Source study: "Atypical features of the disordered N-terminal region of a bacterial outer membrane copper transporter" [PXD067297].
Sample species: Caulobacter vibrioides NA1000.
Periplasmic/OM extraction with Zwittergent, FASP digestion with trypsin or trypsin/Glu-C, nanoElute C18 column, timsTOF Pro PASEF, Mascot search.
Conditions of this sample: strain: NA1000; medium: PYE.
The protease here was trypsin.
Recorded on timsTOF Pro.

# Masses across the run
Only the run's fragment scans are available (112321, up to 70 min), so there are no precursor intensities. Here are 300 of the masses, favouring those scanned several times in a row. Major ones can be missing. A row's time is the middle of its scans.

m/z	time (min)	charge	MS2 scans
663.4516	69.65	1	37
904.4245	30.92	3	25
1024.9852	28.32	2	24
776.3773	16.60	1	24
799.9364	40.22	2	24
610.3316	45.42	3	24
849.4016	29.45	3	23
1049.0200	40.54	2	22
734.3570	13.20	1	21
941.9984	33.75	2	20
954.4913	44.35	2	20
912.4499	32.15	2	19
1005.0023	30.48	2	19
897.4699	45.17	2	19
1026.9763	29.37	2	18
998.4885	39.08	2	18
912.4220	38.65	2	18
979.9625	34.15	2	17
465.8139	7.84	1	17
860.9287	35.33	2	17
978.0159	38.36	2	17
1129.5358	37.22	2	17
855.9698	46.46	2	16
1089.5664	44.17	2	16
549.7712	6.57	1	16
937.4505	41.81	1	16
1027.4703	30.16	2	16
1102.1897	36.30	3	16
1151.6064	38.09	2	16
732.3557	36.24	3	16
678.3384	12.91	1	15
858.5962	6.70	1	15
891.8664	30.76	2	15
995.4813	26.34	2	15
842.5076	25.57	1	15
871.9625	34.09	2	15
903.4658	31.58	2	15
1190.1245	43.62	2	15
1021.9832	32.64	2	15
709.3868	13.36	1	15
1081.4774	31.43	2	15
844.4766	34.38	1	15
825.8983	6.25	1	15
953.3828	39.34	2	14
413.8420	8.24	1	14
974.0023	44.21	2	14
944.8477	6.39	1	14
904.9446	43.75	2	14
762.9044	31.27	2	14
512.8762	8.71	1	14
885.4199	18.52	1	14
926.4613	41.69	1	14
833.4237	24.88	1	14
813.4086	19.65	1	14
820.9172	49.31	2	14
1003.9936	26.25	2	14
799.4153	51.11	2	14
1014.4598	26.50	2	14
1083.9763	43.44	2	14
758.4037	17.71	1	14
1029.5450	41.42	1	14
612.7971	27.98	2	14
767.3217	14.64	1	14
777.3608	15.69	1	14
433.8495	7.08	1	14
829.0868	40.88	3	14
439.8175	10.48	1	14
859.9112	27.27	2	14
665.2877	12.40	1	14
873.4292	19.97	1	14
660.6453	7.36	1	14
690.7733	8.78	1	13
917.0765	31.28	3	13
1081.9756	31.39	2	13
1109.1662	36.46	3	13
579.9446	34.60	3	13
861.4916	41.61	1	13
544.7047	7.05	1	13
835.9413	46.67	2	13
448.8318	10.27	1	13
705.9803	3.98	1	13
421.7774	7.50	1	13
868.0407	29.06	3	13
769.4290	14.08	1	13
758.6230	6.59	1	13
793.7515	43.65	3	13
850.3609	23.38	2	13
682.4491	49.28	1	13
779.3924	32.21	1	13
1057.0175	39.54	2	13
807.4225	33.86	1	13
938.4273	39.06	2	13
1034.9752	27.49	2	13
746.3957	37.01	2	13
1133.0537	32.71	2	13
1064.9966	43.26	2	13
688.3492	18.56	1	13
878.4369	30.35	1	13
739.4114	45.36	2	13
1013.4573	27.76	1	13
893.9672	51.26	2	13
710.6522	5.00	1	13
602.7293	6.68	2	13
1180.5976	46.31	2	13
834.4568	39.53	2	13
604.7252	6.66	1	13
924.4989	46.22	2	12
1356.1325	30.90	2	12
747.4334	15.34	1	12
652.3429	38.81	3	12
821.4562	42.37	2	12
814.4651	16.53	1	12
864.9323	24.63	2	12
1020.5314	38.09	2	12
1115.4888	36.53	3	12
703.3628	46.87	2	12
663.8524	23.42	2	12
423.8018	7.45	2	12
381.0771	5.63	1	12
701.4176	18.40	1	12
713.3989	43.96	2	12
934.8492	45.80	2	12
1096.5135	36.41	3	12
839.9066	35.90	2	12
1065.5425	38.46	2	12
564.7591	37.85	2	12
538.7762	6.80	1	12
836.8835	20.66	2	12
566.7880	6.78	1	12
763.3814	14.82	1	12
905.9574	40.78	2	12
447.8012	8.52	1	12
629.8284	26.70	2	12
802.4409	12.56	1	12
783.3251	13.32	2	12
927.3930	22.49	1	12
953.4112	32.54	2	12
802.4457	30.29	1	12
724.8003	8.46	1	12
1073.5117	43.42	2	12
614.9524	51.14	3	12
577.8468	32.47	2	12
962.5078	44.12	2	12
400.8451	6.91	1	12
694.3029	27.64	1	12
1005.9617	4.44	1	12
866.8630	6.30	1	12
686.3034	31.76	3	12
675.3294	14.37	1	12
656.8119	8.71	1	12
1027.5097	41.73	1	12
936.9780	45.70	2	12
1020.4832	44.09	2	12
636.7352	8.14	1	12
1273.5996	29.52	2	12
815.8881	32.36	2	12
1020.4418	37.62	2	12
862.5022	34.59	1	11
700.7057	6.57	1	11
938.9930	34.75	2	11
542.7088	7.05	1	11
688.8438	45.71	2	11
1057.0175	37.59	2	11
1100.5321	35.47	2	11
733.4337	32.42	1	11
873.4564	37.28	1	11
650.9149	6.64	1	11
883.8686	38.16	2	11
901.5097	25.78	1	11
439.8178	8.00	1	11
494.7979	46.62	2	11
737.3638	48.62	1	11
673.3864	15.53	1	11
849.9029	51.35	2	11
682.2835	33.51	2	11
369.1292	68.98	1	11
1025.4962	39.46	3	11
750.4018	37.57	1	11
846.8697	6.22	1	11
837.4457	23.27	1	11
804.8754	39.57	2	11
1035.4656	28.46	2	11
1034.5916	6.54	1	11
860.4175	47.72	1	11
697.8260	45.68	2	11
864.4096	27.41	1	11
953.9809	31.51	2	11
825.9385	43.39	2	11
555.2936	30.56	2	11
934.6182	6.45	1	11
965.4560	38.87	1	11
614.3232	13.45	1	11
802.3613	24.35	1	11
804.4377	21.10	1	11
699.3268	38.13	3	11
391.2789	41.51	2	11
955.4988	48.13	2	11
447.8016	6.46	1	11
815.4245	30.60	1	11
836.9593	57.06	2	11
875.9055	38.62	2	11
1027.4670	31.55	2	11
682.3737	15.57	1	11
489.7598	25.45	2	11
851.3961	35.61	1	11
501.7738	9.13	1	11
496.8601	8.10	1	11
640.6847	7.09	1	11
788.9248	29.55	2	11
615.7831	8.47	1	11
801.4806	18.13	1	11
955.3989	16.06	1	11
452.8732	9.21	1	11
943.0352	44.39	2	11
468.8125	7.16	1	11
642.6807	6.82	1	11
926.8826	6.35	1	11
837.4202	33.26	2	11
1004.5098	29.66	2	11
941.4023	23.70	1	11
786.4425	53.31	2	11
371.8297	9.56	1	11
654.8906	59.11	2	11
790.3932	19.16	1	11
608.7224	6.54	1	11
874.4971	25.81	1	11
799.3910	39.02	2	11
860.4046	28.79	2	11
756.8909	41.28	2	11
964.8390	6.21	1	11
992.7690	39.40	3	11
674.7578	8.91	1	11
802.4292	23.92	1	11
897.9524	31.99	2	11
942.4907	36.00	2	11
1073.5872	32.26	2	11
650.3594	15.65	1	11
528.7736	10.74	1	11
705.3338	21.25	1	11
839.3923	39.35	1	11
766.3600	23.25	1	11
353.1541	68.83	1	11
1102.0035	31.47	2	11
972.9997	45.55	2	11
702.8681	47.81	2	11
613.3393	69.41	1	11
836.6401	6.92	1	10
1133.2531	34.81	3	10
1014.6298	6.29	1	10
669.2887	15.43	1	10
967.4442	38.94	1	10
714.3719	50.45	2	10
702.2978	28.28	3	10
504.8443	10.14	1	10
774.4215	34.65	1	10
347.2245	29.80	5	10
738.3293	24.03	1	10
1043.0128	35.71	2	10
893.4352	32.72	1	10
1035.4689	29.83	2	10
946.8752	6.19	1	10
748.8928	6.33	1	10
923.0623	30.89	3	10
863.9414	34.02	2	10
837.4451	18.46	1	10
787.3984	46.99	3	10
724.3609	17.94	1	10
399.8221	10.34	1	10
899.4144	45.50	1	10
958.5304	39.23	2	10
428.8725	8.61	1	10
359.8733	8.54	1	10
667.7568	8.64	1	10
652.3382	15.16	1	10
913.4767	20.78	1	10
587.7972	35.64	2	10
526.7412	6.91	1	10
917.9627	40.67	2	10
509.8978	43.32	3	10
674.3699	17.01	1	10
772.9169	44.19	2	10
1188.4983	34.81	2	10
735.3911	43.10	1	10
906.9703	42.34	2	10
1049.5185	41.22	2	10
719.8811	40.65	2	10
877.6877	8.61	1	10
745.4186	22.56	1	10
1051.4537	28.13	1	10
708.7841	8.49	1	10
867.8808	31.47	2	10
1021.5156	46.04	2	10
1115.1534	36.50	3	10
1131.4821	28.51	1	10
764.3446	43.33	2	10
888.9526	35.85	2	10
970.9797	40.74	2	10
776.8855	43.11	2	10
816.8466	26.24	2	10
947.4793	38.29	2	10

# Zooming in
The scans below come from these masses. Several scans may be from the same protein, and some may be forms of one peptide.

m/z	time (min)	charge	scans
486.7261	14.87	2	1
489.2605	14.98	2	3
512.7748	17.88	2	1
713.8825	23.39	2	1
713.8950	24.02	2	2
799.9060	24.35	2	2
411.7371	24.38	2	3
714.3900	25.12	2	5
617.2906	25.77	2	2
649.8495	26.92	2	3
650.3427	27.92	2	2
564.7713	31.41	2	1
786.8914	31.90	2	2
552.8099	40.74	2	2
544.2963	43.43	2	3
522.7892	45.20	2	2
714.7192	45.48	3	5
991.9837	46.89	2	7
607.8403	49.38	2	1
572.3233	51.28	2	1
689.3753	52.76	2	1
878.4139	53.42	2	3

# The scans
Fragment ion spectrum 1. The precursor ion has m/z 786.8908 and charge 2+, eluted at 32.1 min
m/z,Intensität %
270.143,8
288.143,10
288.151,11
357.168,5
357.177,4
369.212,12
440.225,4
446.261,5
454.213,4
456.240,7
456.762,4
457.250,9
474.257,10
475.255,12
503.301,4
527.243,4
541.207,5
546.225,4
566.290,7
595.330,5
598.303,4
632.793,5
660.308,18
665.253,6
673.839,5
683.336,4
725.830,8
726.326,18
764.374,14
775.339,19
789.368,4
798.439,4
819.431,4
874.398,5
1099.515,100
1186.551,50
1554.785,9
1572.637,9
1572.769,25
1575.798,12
Assigned peaks: y6 = 660.308; y7 = 775.339; y8 = 874.398; y10 = 1099.515; y11 = 1186.551; b3 = 288.151; b5 = 474.257; b8 = 798.439; y5-NH3 = 546.225; b3-H2O = 270.143; b4-H2O = 369.212; b5-H2O = 456.240; a5 = 446.261; parent = 1572.769
Best candidate: SLSVSPQVDPADMAR
P(correct): 0.90
Source protein: Phosphatase (CCNA_00973, A0A0H3C6T6)

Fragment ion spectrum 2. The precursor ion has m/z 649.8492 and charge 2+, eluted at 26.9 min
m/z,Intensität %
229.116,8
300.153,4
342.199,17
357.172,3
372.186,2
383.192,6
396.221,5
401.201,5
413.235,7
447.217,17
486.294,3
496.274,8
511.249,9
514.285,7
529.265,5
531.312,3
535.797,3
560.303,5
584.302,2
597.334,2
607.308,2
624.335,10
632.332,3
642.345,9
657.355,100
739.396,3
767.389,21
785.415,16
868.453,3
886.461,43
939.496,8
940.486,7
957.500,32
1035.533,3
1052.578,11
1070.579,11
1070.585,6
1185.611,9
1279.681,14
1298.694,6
Assigned peaks: y4 = 447.217; y5 = 560.303; y6 = 657.355; y7 = 785.415; y8 = 886.461; y9 = 957.500; y10 = 1070.585; y10^2+ = 535.797; y11 = 1185.611; b2 = 229.116; b3 = 342.199; b4 = 413.235; b5 = 514.285; b6 = 642.345; b7 = 739.396; y3-H2O = 372.186; y8-H2O = 868.453; y9-H2O = 939.496; y10-H2O = 1052.578; y11-H2O^2+ = 584.302; b5-H2O = 496.274; b6-H2O = 624.335; a5 = 486.294; parent = 1298.694; DLA internal = 300.153; QPIG internal = 396.221; DLAT internal = 401.201; PIGQD internal = 511.249
Best candidate: IDLATQPIGQDK
P(correct): 0.99
Source protein: Aconitate hydratase (acnA, A0A0H3CE29)

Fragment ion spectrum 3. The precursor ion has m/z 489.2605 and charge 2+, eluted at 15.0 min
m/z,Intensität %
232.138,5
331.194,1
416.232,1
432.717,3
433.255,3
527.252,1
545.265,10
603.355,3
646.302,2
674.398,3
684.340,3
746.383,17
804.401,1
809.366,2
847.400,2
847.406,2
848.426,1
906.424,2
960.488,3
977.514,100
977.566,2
Assigned peaks: y2 = 232.138; y5 = 545.265; y7^2+ = 432.717; b3 = 433.255; b6 = 746.383; y5-H2O = 527.252; y6-NH3 = 684.340; y7-NH3 = 847.406; b3-NH3 = 416.232; parent = 977.514
Best candidate: LYRPTDGR
P(correct): 0.70
Source protein: Aconitate hydratase (acnA, A0A0H3CE29), if the peptide is right

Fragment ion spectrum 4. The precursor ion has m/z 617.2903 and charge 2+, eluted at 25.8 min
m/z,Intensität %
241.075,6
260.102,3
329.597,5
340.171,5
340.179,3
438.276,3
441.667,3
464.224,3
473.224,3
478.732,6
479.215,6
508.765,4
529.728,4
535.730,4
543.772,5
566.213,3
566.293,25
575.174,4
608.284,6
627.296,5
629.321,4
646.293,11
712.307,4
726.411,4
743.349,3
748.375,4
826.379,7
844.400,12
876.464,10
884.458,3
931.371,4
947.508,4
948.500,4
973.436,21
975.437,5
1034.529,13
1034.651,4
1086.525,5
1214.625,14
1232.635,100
Assigned peaks: b5 = 646.293; b6 = 743.349; b7 = 844.400; b8 = 973.436; b9 = 1086.525; b9^2+ = 543.772; y4-H2O = 473.224; b7-H2O = 826.379; parent-H2O^2+ = 608.284
Best candidate: C[+57.0215]RIDTPTELE
P(correct): 0.98
Source protein: Aconitate hydratase (acnA, A0A0H3CE29)

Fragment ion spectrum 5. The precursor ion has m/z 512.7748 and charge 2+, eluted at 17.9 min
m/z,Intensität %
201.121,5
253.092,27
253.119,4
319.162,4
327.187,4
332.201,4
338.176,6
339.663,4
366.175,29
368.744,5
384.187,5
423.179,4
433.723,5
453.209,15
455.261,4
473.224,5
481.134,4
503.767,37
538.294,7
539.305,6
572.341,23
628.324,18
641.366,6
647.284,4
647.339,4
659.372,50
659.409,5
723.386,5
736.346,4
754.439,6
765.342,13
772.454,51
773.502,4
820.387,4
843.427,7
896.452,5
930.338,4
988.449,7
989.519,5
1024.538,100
Assigned peaks: y6 = 572.341; y7 = 659.372; y8 = 772.454; y9^2+ = 455.261; b2 = 253.092; b3 = 366.175; b4 = 453.209; b7^2+ = 339.663; b8 = 765.342; y7-H2O = 641.366; y8-H2O = 754.439; a3 = 338.176; parent-H2O^2+ = 503.767; parent = 1024.538; IS internal = 201.121
Best candidate: DHISPAGSIK
P(correct): 0.99
Source protein: Aconitate hydratase (acnA, A0A0H3CE29)

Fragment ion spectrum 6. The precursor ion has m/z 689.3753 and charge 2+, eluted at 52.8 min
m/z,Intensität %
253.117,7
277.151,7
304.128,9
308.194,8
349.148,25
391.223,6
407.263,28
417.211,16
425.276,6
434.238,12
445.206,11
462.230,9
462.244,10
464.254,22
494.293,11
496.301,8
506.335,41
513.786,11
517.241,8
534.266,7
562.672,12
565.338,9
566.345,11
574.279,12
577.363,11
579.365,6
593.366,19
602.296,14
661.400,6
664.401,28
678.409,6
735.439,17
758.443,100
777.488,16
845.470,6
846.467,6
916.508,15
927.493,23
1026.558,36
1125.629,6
Assigned peaks: y2 = 253.117; y6 = 661.400; y7 = 758.443; y8 = 845.470; y9 = 916.508; b3 = 349.148; b4 = 462.230; b9 = 927.493; b10 = 1026.558; b11 = 1125.629; b4-NH3 = 445.206; b6-H2O = 602.296; a4 = 434.238; YL internal = 277.151; PPL internal = 308.194; PPLV internal = 407.263; PPLVV internal = 506.335; y8 isotope = 846.467
Best candidate: ANYLASPPLVVAY
P(correct): 0.99
Source protein: Aconitate hydratase (acnA, A0A0H3CE29)

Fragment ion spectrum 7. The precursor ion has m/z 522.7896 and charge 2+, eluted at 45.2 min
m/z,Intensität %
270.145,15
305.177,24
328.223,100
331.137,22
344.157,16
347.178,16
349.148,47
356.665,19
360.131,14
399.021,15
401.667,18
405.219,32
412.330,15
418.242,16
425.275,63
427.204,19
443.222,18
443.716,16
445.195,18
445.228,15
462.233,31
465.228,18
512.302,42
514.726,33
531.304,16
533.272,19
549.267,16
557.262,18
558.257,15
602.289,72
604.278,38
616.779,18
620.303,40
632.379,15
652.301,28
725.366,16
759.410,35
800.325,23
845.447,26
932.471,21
Against scan 6, the neutral mass is about 333.17 Da lighter. Recurring here: scan 6's b3 and b4. Shifted by that mass: that scan's y6 to 328.223 (y3 here), y7 to 425.275 (y4 here), y8 to 512.302 (y5 here).
Assigned peaks: y3 = 328.223; y4 = 425.275; y5 = 512.302; b3 = 349.148; b4 = 462.233; b5 = 533.272; b6 = 620.303; b3-H2O = 331.137; b6-H2O = 602.289
Best candidate: ANYLASPPLV
P(correct): 0.99
Source protein: Aconitate hydratase (acnA, A0A0H3CE29)

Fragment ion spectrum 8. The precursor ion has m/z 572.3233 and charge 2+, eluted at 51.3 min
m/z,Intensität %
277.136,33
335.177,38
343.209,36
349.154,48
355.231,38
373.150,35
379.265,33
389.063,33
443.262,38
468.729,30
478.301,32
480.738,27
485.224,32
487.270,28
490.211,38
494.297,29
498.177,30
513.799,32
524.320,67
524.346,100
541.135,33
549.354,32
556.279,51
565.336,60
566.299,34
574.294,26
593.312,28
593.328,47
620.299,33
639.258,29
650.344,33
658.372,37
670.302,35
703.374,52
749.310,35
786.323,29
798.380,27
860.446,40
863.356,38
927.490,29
Compared with scan 7, the neutral mass is about 99.07 Da heavier. The peaks in common include scan 7's b3 and b6. Shifted by that mass: scan 7's y4 to 524.346 (y5 here).
Assigned peaks: y5 = 524.346; b3 = 349.154; b6 = 620.299; b9 = 927.490
Best candidate: ANYLASPPLVV
P(correct): 0.60
Source protein: Aconitate hydratase (acnA, A0A0H3CE29), if the peptide is right

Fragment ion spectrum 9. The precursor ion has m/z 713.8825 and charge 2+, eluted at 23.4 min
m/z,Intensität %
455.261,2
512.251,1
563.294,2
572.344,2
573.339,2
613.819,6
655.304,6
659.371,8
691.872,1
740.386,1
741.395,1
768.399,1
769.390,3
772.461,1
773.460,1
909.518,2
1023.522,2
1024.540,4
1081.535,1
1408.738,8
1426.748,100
Compared with scan 5, the neutral mass is about 402.22 Da heavier. Recurring here: that scan's y6, y7, y8 and y9^2+. Moved by the same mass: that scan's b2 to 655.304 (b6 here), b3 to 768.399 (b7 here).
Assigned peaks: y6 = 572.344; y7 = 659.371; y8 = 772.461; y9 = 909.518; y9^2+ = 455.261; y10 = 1024.540; y11^2+ = 563.294; y12^2+ = 613.819; b6 = 655.304; b7 = 768.399; b10 = 1023.522; b10^2+ = 512.251; parent = 1426.748
Best candidate: SITTDHISPAGSIK
P(correct): 0.99
Source protein: Aconitate hydratase (acnA, A0A0H3CE29)

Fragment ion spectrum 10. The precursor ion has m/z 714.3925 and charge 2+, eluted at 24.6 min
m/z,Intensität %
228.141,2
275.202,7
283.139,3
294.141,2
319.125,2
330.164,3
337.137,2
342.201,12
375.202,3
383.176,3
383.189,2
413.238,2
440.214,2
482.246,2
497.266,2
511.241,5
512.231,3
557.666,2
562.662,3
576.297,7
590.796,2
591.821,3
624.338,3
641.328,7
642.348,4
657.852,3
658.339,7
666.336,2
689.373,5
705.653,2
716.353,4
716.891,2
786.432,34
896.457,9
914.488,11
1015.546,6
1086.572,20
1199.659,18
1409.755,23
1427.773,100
Against scan 2, this peptide measures about 129.09 Da heavier. Recurring here: that scan's b3, b4 and b6. Shifted by that mass: scan 2's y4 to 576.297 (y5 here), y5 to 689.373 (y6 here), y6 to 786.432 (y7 here), y7 to 914.488 (y8 here), y8 to 1015.546 (y9 here).
Assigned peaks: y5 = 576.297; y6 = 689.373; y7 = 786.432; y8 = 914.488; y9 = 1015.546; y10 = 1086.572; y11 = 1199.659; y12^2+ = 657.852; b3 = 342.201; b4 = 413.238; b6 = 642.348; b12^2+ = 641.328; y11-NH3^2+ = 591.821; b6-H2O = 624.338; parent = 1427.773; PIGQ[+0.9840]D internal = 512.231
Best candidate: IDLATQPIGQ[+0.9840]DKK
P(correct): 0.95
Source protein: Aconitate hydratase (acnA, A0A0H3CE29)

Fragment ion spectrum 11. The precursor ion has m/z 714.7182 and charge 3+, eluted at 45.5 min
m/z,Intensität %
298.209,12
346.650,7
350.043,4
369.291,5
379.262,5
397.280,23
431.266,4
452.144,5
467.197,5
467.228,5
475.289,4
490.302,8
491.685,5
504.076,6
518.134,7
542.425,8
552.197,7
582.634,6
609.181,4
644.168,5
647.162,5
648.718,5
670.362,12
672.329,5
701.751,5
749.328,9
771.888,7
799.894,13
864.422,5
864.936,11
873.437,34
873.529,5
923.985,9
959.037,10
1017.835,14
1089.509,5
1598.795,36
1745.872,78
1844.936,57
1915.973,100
Assigned peaks: y5 = 475.289; y13^2+ = 670.362; y16 = 1598.795; y16^2+ = 799.894; y17 = 1745.872; y17^2+ = 873.437; y18 = 1844.936; y19 = 1915.973; b3 = 298.209; b4 = 397.280; y17-H2O^2+ = 864.422; y17-NH3^2+ = 864.936; LAVF internal = 431.266
Best candidate: ILAVFGDSITTDHISPAGSIK
P(correct): 0.90
Source protein: Aconitate hydratase (acnA, A0A0H3CE29)

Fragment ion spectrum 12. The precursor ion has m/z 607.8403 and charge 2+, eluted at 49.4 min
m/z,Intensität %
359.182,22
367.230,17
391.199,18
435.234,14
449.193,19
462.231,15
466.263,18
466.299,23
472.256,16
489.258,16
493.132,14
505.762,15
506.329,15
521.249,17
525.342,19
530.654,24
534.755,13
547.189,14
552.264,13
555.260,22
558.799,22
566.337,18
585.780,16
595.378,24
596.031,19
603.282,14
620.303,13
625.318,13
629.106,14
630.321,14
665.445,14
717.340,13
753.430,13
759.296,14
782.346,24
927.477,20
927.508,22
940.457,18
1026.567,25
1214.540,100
Compared with scan 6, the neutral mass is about 163.07 Da lighter. The peaks in common include scan 6's b4, b9 and b10. Moved by the same mass: scan 6's y7 to 595.378 (y6 here).
Assigned peaks: y6 = 595.378; b4 = 462.231; b6 = 620.303; b9 = 927.508; b10 = 1026.567; b6-NH3 = 603.282
Best candidate: ANYLASPPLVVA
P(correct): 0.70
Source protein: Aconitate hydratase (acnA, A0A0H3CE29), if the peptide is right

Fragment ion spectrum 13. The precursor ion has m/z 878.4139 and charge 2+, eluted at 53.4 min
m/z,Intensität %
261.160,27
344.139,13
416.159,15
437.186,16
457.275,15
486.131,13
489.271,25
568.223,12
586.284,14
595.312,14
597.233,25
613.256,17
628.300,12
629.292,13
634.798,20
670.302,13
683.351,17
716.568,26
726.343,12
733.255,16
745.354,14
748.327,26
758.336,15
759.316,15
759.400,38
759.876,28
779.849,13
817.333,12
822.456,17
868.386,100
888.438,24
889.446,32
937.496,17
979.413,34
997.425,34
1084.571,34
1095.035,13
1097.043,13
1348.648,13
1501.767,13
Assigned peaks: y8 = 868.386; y9 = 997.425; b2 = 261.160; b4 = 489.271; b7 = 759.400; b8 = 888.438; b10 = 1084.571; y9-H2O = 979.413; b5-NH3 = 586.284
Best candidate: FLIDNGVEPVDFNGYG
P(correct): 0.90
Source protein: Aconitate hydratase (acnA, A0A0H3CE29)

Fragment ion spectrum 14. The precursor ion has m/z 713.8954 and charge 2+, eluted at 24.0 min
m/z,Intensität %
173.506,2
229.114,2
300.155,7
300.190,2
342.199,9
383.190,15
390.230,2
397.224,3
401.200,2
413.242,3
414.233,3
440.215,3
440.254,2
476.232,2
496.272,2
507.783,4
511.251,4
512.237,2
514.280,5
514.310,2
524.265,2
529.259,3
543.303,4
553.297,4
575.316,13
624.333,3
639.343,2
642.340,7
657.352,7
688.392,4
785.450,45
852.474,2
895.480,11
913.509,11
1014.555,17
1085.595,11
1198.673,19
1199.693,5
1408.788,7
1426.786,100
Compared with scan 10, the neutral mass is about 0.99 Da lighter. Recurring here: that scan's b3, b4 and b6. Moved by the same mass: that scan's y5 to 575.316, y6 to 688.392, y7 to 785.450, y8 to 913.509, y9 to 1014.555.
Assigned peaks: y3 = 390.230; y5 = 575.316; y6 = 688.392; y7 = 785.450; y8 = 913.509; y9 = 1014.555; y9^2+ = 507.783; y10 = 1085.595; y10^2+ = 543.303; y11 = 1198.673; y12^2+ = 657.352; b3 = 342.199; b4 = 413.242; b5 = 514.280; b6 = 642.340; b8 = 852.474; b5-H2O = 496.272; b6-H2O = 624.333; parent = 1426.786; DLA internal = 300.155; DLAT internal = 401.200; LATQ internal = 414.233; PIGQD internal = 511.251; PIGQDK internal = 639.343
Best candidate: IDLATQPIGQDKK
P(correct): 0.99
Source protein: Aconitate hydratase (acnA, A0A0H3CE29)

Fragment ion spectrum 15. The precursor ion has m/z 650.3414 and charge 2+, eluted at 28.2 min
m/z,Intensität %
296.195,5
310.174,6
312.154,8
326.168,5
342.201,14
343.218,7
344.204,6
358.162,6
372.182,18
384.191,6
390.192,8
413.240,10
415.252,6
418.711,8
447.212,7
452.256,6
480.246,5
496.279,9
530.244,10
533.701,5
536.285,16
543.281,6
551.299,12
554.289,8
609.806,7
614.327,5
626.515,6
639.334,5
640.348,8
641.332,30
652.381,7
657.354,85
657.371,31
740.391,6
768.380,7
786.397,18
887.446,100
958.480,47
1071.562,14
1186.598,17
Compared with scan 2, this peptide measures about 0.98 Da heavier. The peaks in common include that scan's b3, b4, y4 and y6. Moved by the same mass: scan 2's b7 to 740.391, y7 to 786.397, y8 to 887.446, y9 to 958.480, y10 to 1071.562.
Assigned peaks: y3 = 390.192; y4 = 447.212; y6 = 657.354; y7 = 786.397; y8 = 887.446; y9 = 958.480; y10 = 1071.562; y10^2+ = 536.285; y11 = 1186.598; b3 = 342.201; b4 = 413.240; b7 = 740.391; y3-H2O = 372.182; y5-NH3 = 543.281; y6-H2O = 639.334; y7-H2O = 768.380; b5-H2O = 496.279; parent-H2O^2+ = 641.332
Best candidate: IDLATQ[+0.9840]PIGQDK
P(correct): 0.99
Source protein: Aconitate hydratase (acnA, A0A0H3CE29)

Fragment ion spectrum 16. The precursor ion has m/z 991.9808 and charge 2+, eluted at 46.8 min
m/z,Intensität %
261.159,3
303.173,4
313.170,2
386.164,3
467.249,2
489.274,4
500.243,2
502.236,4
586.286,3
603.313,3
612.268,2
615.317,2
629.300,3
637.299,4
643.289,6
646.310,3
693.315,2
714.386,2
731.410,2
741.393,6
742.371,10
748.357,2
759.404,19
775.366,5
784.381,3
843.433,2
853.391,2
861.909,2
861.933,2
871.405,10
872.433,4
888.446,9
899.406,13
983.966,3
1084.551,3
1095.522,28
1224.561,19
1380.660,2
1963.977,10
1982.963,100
Relative to scan 13, this peptide measures about 227.13 Da heavier. Recurring here: that scan's b2, b4, b7, b8 and b10. Moved by the same mass: that scan's y8 to 1095.522 (y10 here), y9 to 1224.561 (y11 here).
Assigned peaks: y3 = 303.173; y6 = 637.299; y7 = 784.381; y8 = 899.406; y10 = 1095.522; y11 = 1224.561; y13 = 1380.660; y16^2+ = 861.909; b2 = 261.159; b4 = 489.274; b5 = 603.313; b7 = 759.404; b8 = 888.446; b10 = 1084.551; y16-NH3^2+ = 853.391; b5-NH3 = 586.286; b7-H2O = 741.393; b7-NH3 = 742.371; b8-NH3 = 871.405; a7 = 731.410; parent = 1982.963; DNGV internal = 386.164
Best candidate: FLIDNGVEPVDFNGYGAR
P(correct): 0.99
Source protein: Aconitate hydratase (acnA, A0A0H3CE29)

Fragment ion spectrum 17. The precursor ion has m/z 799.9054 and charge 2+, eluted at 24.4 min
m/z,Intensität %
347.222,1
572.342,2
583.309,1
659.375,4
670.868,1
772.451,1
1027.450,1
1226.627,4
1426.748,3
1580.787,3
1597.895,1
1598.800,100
Compared with scan 9, the neutral mass is about 172.05 Da heavier. Shared peaks include that scan's y6, y7 and y8.
Assigned peaks: y3 = 347.222; y6 = 572.342; y7 = 659.375; y8 = 772.451; y12 = 1226.627; y14 = 1426.748; b10 = 1027.450; parent = 1598.800
Best candidate: GDSITTDHISPAGSIK
P(correct): 0.90
Source protein: Aconitate hydratase (acnA, A0A0H3CE29)

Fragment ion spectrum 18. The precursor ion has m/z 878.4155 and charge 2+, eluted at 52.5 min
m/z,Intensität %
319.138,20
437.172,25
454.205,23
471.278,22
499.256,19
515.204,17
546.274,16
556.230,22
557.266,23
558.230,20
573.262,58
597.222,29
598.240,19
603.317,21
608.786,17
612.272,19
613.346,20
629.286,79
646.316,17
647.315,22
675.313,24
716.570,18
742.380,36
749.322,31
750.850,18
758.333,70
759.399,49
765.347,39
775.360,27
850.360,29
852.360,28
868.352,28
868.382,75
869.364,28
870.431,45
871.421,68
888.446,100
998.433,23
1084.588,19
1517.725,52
Same precursor as scan 13. Recurring here: scan 13's b7, b8, b10 and y8.
Assigned peaks: y8 = 868.382; b5 = 603.317; b7 = 759.399; b8 = 888.446; b10 = 1084.588; b14 = 1517.725; y8-H2O = 850.360; b7-NH3 = 742.380; b8-H2O = 870.431; b8-NH3 = 871.421; FNG internal = 319.138; PVDFN internal = 573.262
Best candidate: FLIDNGVEPVDFNGYG
P(correct): 0.85
Source protein: Aconitate hydratase (acnA, A0A0H3CE29)

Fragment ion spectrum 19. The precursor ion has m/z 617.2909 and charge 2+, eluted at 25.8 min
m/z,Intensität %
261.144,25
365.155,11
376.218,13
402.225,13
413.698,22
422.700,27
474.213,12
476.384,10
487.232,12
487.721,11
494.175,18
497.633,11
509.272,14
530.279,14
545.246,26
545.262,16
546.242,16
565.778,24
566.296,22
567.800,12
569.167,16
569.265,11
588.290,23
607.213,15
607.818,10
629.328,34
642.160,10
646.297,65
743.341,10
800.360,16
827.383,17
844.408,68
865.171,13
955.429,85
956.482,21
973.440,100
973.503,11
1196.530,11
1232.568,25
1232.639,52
The same precursor as scan 4 and at about the same time. The peaks in common include scan 4's b5, b6, b7 and b8.
Assigned peaks: y2 = 261.144; y5 = 588.290; b4 = 545.246; b5 = 646.297; b6 = 743.341; b7 = 844.408; b7^2+ = 422.700; b8 = 973.440; b8^2+ = 487.232; b7-NH3 = 827.383; b7-H2O^2+ = 413.698; b8-H2O = 955.429; a3 = 402.225
Best candidate: C[+57.0215]RIDTPTELE
P(correct): 0.98
Source protein: Aconitate hydratase (acnA, A0A0H3CE29)

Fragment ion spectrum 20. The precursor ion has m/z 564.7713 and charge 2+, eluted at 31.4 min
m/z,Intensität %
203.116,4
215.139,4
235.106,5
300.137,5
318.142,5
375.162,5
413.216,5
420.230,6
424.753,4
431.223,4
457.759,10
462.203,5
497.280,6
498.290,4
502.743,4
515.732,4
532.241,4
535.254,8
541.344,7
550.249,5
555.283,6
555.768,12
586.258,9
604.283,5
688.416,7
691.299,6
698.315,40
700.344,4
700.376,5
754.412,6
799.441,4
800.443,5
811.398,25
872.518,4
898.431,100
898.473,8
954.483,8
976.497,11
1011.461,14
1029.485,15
Assigned peaks: y4 = 420.230; y5 = 535.254; y6 = 698.315; y7 = 811.398; y8 = 898.431; y9 = 1029.485; y9-H2O = 1011.461; b3-H2O = 300.137; b4-H2O = 413.216; parent-H2O^2+ = 555.768
Best candidate: VMSIYDAAMK
P(correct): 0.99
Source protein: Aconitate hydratase (acnA, A0A0H3CE29)

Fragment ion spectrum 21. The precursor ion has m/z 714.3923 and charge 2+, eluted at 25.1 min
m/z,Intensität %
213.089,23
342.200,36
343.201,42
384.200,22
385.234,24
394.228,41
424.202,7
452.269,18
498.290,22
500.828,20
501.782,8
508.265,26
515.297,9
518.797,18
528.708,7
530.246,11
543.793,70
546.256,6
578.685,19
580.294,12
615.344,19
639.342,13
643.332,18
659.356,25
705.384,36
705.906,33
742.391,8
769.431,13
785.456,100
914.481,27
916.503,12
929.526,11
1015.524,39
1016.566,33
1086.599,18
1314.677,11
Assigned peaks: y7 = 785.456; y8 = 914.481; y9 = 1015.524; y9^2+ = 508.265; y10 = 1086.599; y10^2+ = 543.793; y12 = 1314.677; b3 = 342.200; b6 = 643.332; parent-H2O^2+ = 705.384; PIGQDK internal = 639.342
Best candidate: IDLATQ[+0.9840]PIGQDKK
P(correct): 0.50
Source protein: Aconitate hydratase (acnA, A0A0H3CE29), if the peptide is right

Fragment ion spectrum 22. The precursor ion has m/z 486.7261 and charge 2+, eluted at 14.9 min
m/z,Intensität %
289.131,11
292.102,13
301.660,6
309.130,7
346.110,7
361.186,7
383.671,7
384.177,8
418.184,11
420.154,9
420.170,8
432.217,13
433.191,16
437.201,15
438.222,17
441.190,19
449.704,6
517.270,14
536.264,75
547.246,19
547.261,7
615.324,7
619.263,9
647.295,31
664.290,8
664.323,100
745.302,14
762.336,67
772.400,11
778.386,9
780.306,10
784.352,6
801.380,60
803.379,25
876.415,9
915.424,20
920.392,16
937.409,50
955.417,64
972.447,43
Assigned peaks: y3 = 437.201; y5 = 664.323; y6 = 801.380; y7 = 915.424; b3 = 309.130; b5 = 536.264; y2-NH3 = 289.131; y5-NH3 = 647.295; y6-NH3 = 784.352; y7-NH3^2+ = 449.704; b3-NH3 = 292.102; parent = 972.447
Best candidate: GNHQVMMR
P(correct): 0.99
Source protein: Aconitate hydratase (acnA, A0A0H3CE29)

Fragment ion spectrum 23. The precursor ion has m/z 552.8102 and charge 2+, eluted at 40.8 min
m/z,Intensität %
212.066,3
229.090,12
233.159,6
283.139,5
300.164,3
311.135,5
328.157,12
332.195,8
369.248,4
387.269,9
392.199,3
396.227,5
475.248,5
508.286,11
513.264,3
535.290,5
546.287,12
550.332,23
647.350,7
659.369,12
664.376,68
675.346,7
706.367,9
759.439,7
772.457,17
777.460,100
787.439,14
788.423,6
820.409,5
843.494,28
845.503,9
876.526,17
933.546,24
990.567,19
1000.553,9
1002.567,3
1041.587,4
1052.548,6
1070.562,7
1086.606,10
Assigned peaks: y3 = 387.269; y4 = 550.332; y5 = 664.376; y6 = 777.460; y7 = 876.526; y8 = 933.546; y9 = 990.567; b3 = 229.090; b4 = 328.157; y5-NH3 = 647.350; b3-NH3 = 212.066; b4-NH3 = 311.135; a4 = 300.164
Best candidate: NGGVLNYVLR
P(correct): 0.99
Source protein: Aconitate hydratase (acnA, A0A0H3CE29)

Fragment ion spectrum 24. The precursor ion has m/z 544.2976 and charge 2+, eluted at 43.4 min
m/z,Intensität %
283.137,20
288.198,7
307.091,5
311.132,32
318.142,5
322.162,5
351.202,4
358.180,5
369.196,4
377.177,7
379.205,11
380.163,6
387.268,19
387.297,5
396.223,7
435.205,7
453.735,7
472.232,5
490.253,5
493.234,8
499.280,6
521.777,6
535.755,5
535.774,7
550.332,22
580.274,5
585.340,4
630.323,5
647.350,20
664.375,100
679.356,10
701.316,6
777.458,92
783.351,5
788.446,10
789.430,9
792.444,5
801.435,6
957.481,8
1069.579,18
Relative to scan 23, this peptide measures about 17.03 Da lighter. Recurring here: scan 23's y3, y4, y5 and y6. Shifted by that mass: scan 23's b4 to 311.132.
Assigned peaks: y2 = 288.198; y3 = 387.268; y4 = 550.332; y5 = 664.375; y6 = 777.458; b4 = 311.132; b7 = 701.316; y5-NH3 = 647.350; b8-NH3 = 783.351; a4 = 283.137; parent-NH3^2+ = 535.774; NYV internal = 377.177
Best candidate: N[-17.0265]GGVLNYVLR
P(correct): 0.70
Source protein: Aconitate hydratase (acnA, A0A0H3CE29), if the peptide is right

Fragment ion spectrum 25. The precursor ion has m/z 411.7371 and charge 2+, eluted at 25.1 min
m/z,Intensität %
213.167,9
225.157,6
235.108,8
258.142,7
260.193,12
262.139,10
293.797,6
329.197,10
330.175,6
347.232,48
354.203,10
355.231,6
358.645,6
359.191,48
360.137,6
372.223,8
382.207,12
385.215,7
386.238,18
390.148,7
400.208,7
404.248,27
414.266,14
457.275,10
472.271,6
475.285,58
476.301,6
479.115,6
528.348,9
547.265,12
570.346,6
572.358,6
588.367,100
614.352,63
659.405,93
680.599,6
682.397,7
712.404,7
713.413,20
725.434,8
Assigned peaks: y2 = 260.193; y4 = 404.248; y5 = 475.285; y6 = 588.367; y7 = 659.405; b2 = 235.108; y4-H2O = 386.238; y5-H2O = 457.275; b3-H2O = 330.175; GSL internal = 258.142
Best candidate: YALAGSLK
P(correct): 0.99
Source protein: Aconitate hydratase (acnA, A0A0H3CE29)

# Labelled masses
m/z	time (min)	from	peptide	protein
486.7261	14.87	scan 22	GNHQVMMR	acnA
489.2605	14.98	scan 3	LYRPTDGR (uncertain)	acnA, if the peptide is right
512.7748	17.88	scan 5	DHISPAGSIK	acnA
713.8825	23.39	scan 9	SITTDHISPAGSIK	acnA
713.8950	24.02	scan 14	IDLATQPIGQDKK	acnA
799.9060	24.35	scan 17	GDSITTDHISPAGSIK	acnA
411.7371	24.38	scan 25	YALAGSLK	acnA
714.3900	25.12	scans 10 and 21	IDLATQPIGQ[+0.9840]DKK	acnA
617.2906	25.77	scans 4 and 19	C[+57.0215]RIDTPTELE	acnA
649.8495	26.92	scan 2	IDLATQPIGQDK	acnA
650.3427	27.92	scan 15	IDLATQ[+0.9840]PIGQDK	acnA
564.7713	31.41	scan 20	VMSIYDAAMK	acnA
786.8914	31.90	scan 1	SLSVSPQVDPADMAR	Phosphatase (A0A0H3C6T6)
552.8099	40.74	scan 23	NGGVLNYVLR	acnA
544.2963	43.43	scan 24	N[-17.0265]GGVLNYVLR (uncertain)	acnA, if the peptide is right
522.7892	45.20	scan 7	ANYLASPPLV	acnA
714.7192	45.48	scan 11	ILAVFGDSITTDHISPAGSIK	acnA
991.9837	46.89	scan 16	FLIDNGVEPVDFNGYGAR	acnA
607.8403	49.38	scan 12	ANYLASPPLVVA (uncertain)	acnA, if the peptide is right
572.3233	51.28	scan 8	ANYLASPPLVV (uncertain)	acnA, if the peptide is right
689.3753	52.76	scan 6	ANYLASPPLVVAY	acnA
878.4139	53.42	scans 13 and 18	FLIDNGVEPVDFNGYG	acnA

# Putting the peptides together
- Scans 2, 4, 5, 6, 7, 9, 10, 11, 13, 14, 15, 16, 17, 18, 19, 20, 22, 23 and 25: 15 peptides of Aconitate hydratase (acnA, A0A0H3CE29). These scans cover residues 547-579, 666-686, 694-711, 713-720, 749-758, 867-876 and 880-889 of its 895 residues. Scans 3, 8, 12, 21 and 24 may belong here too.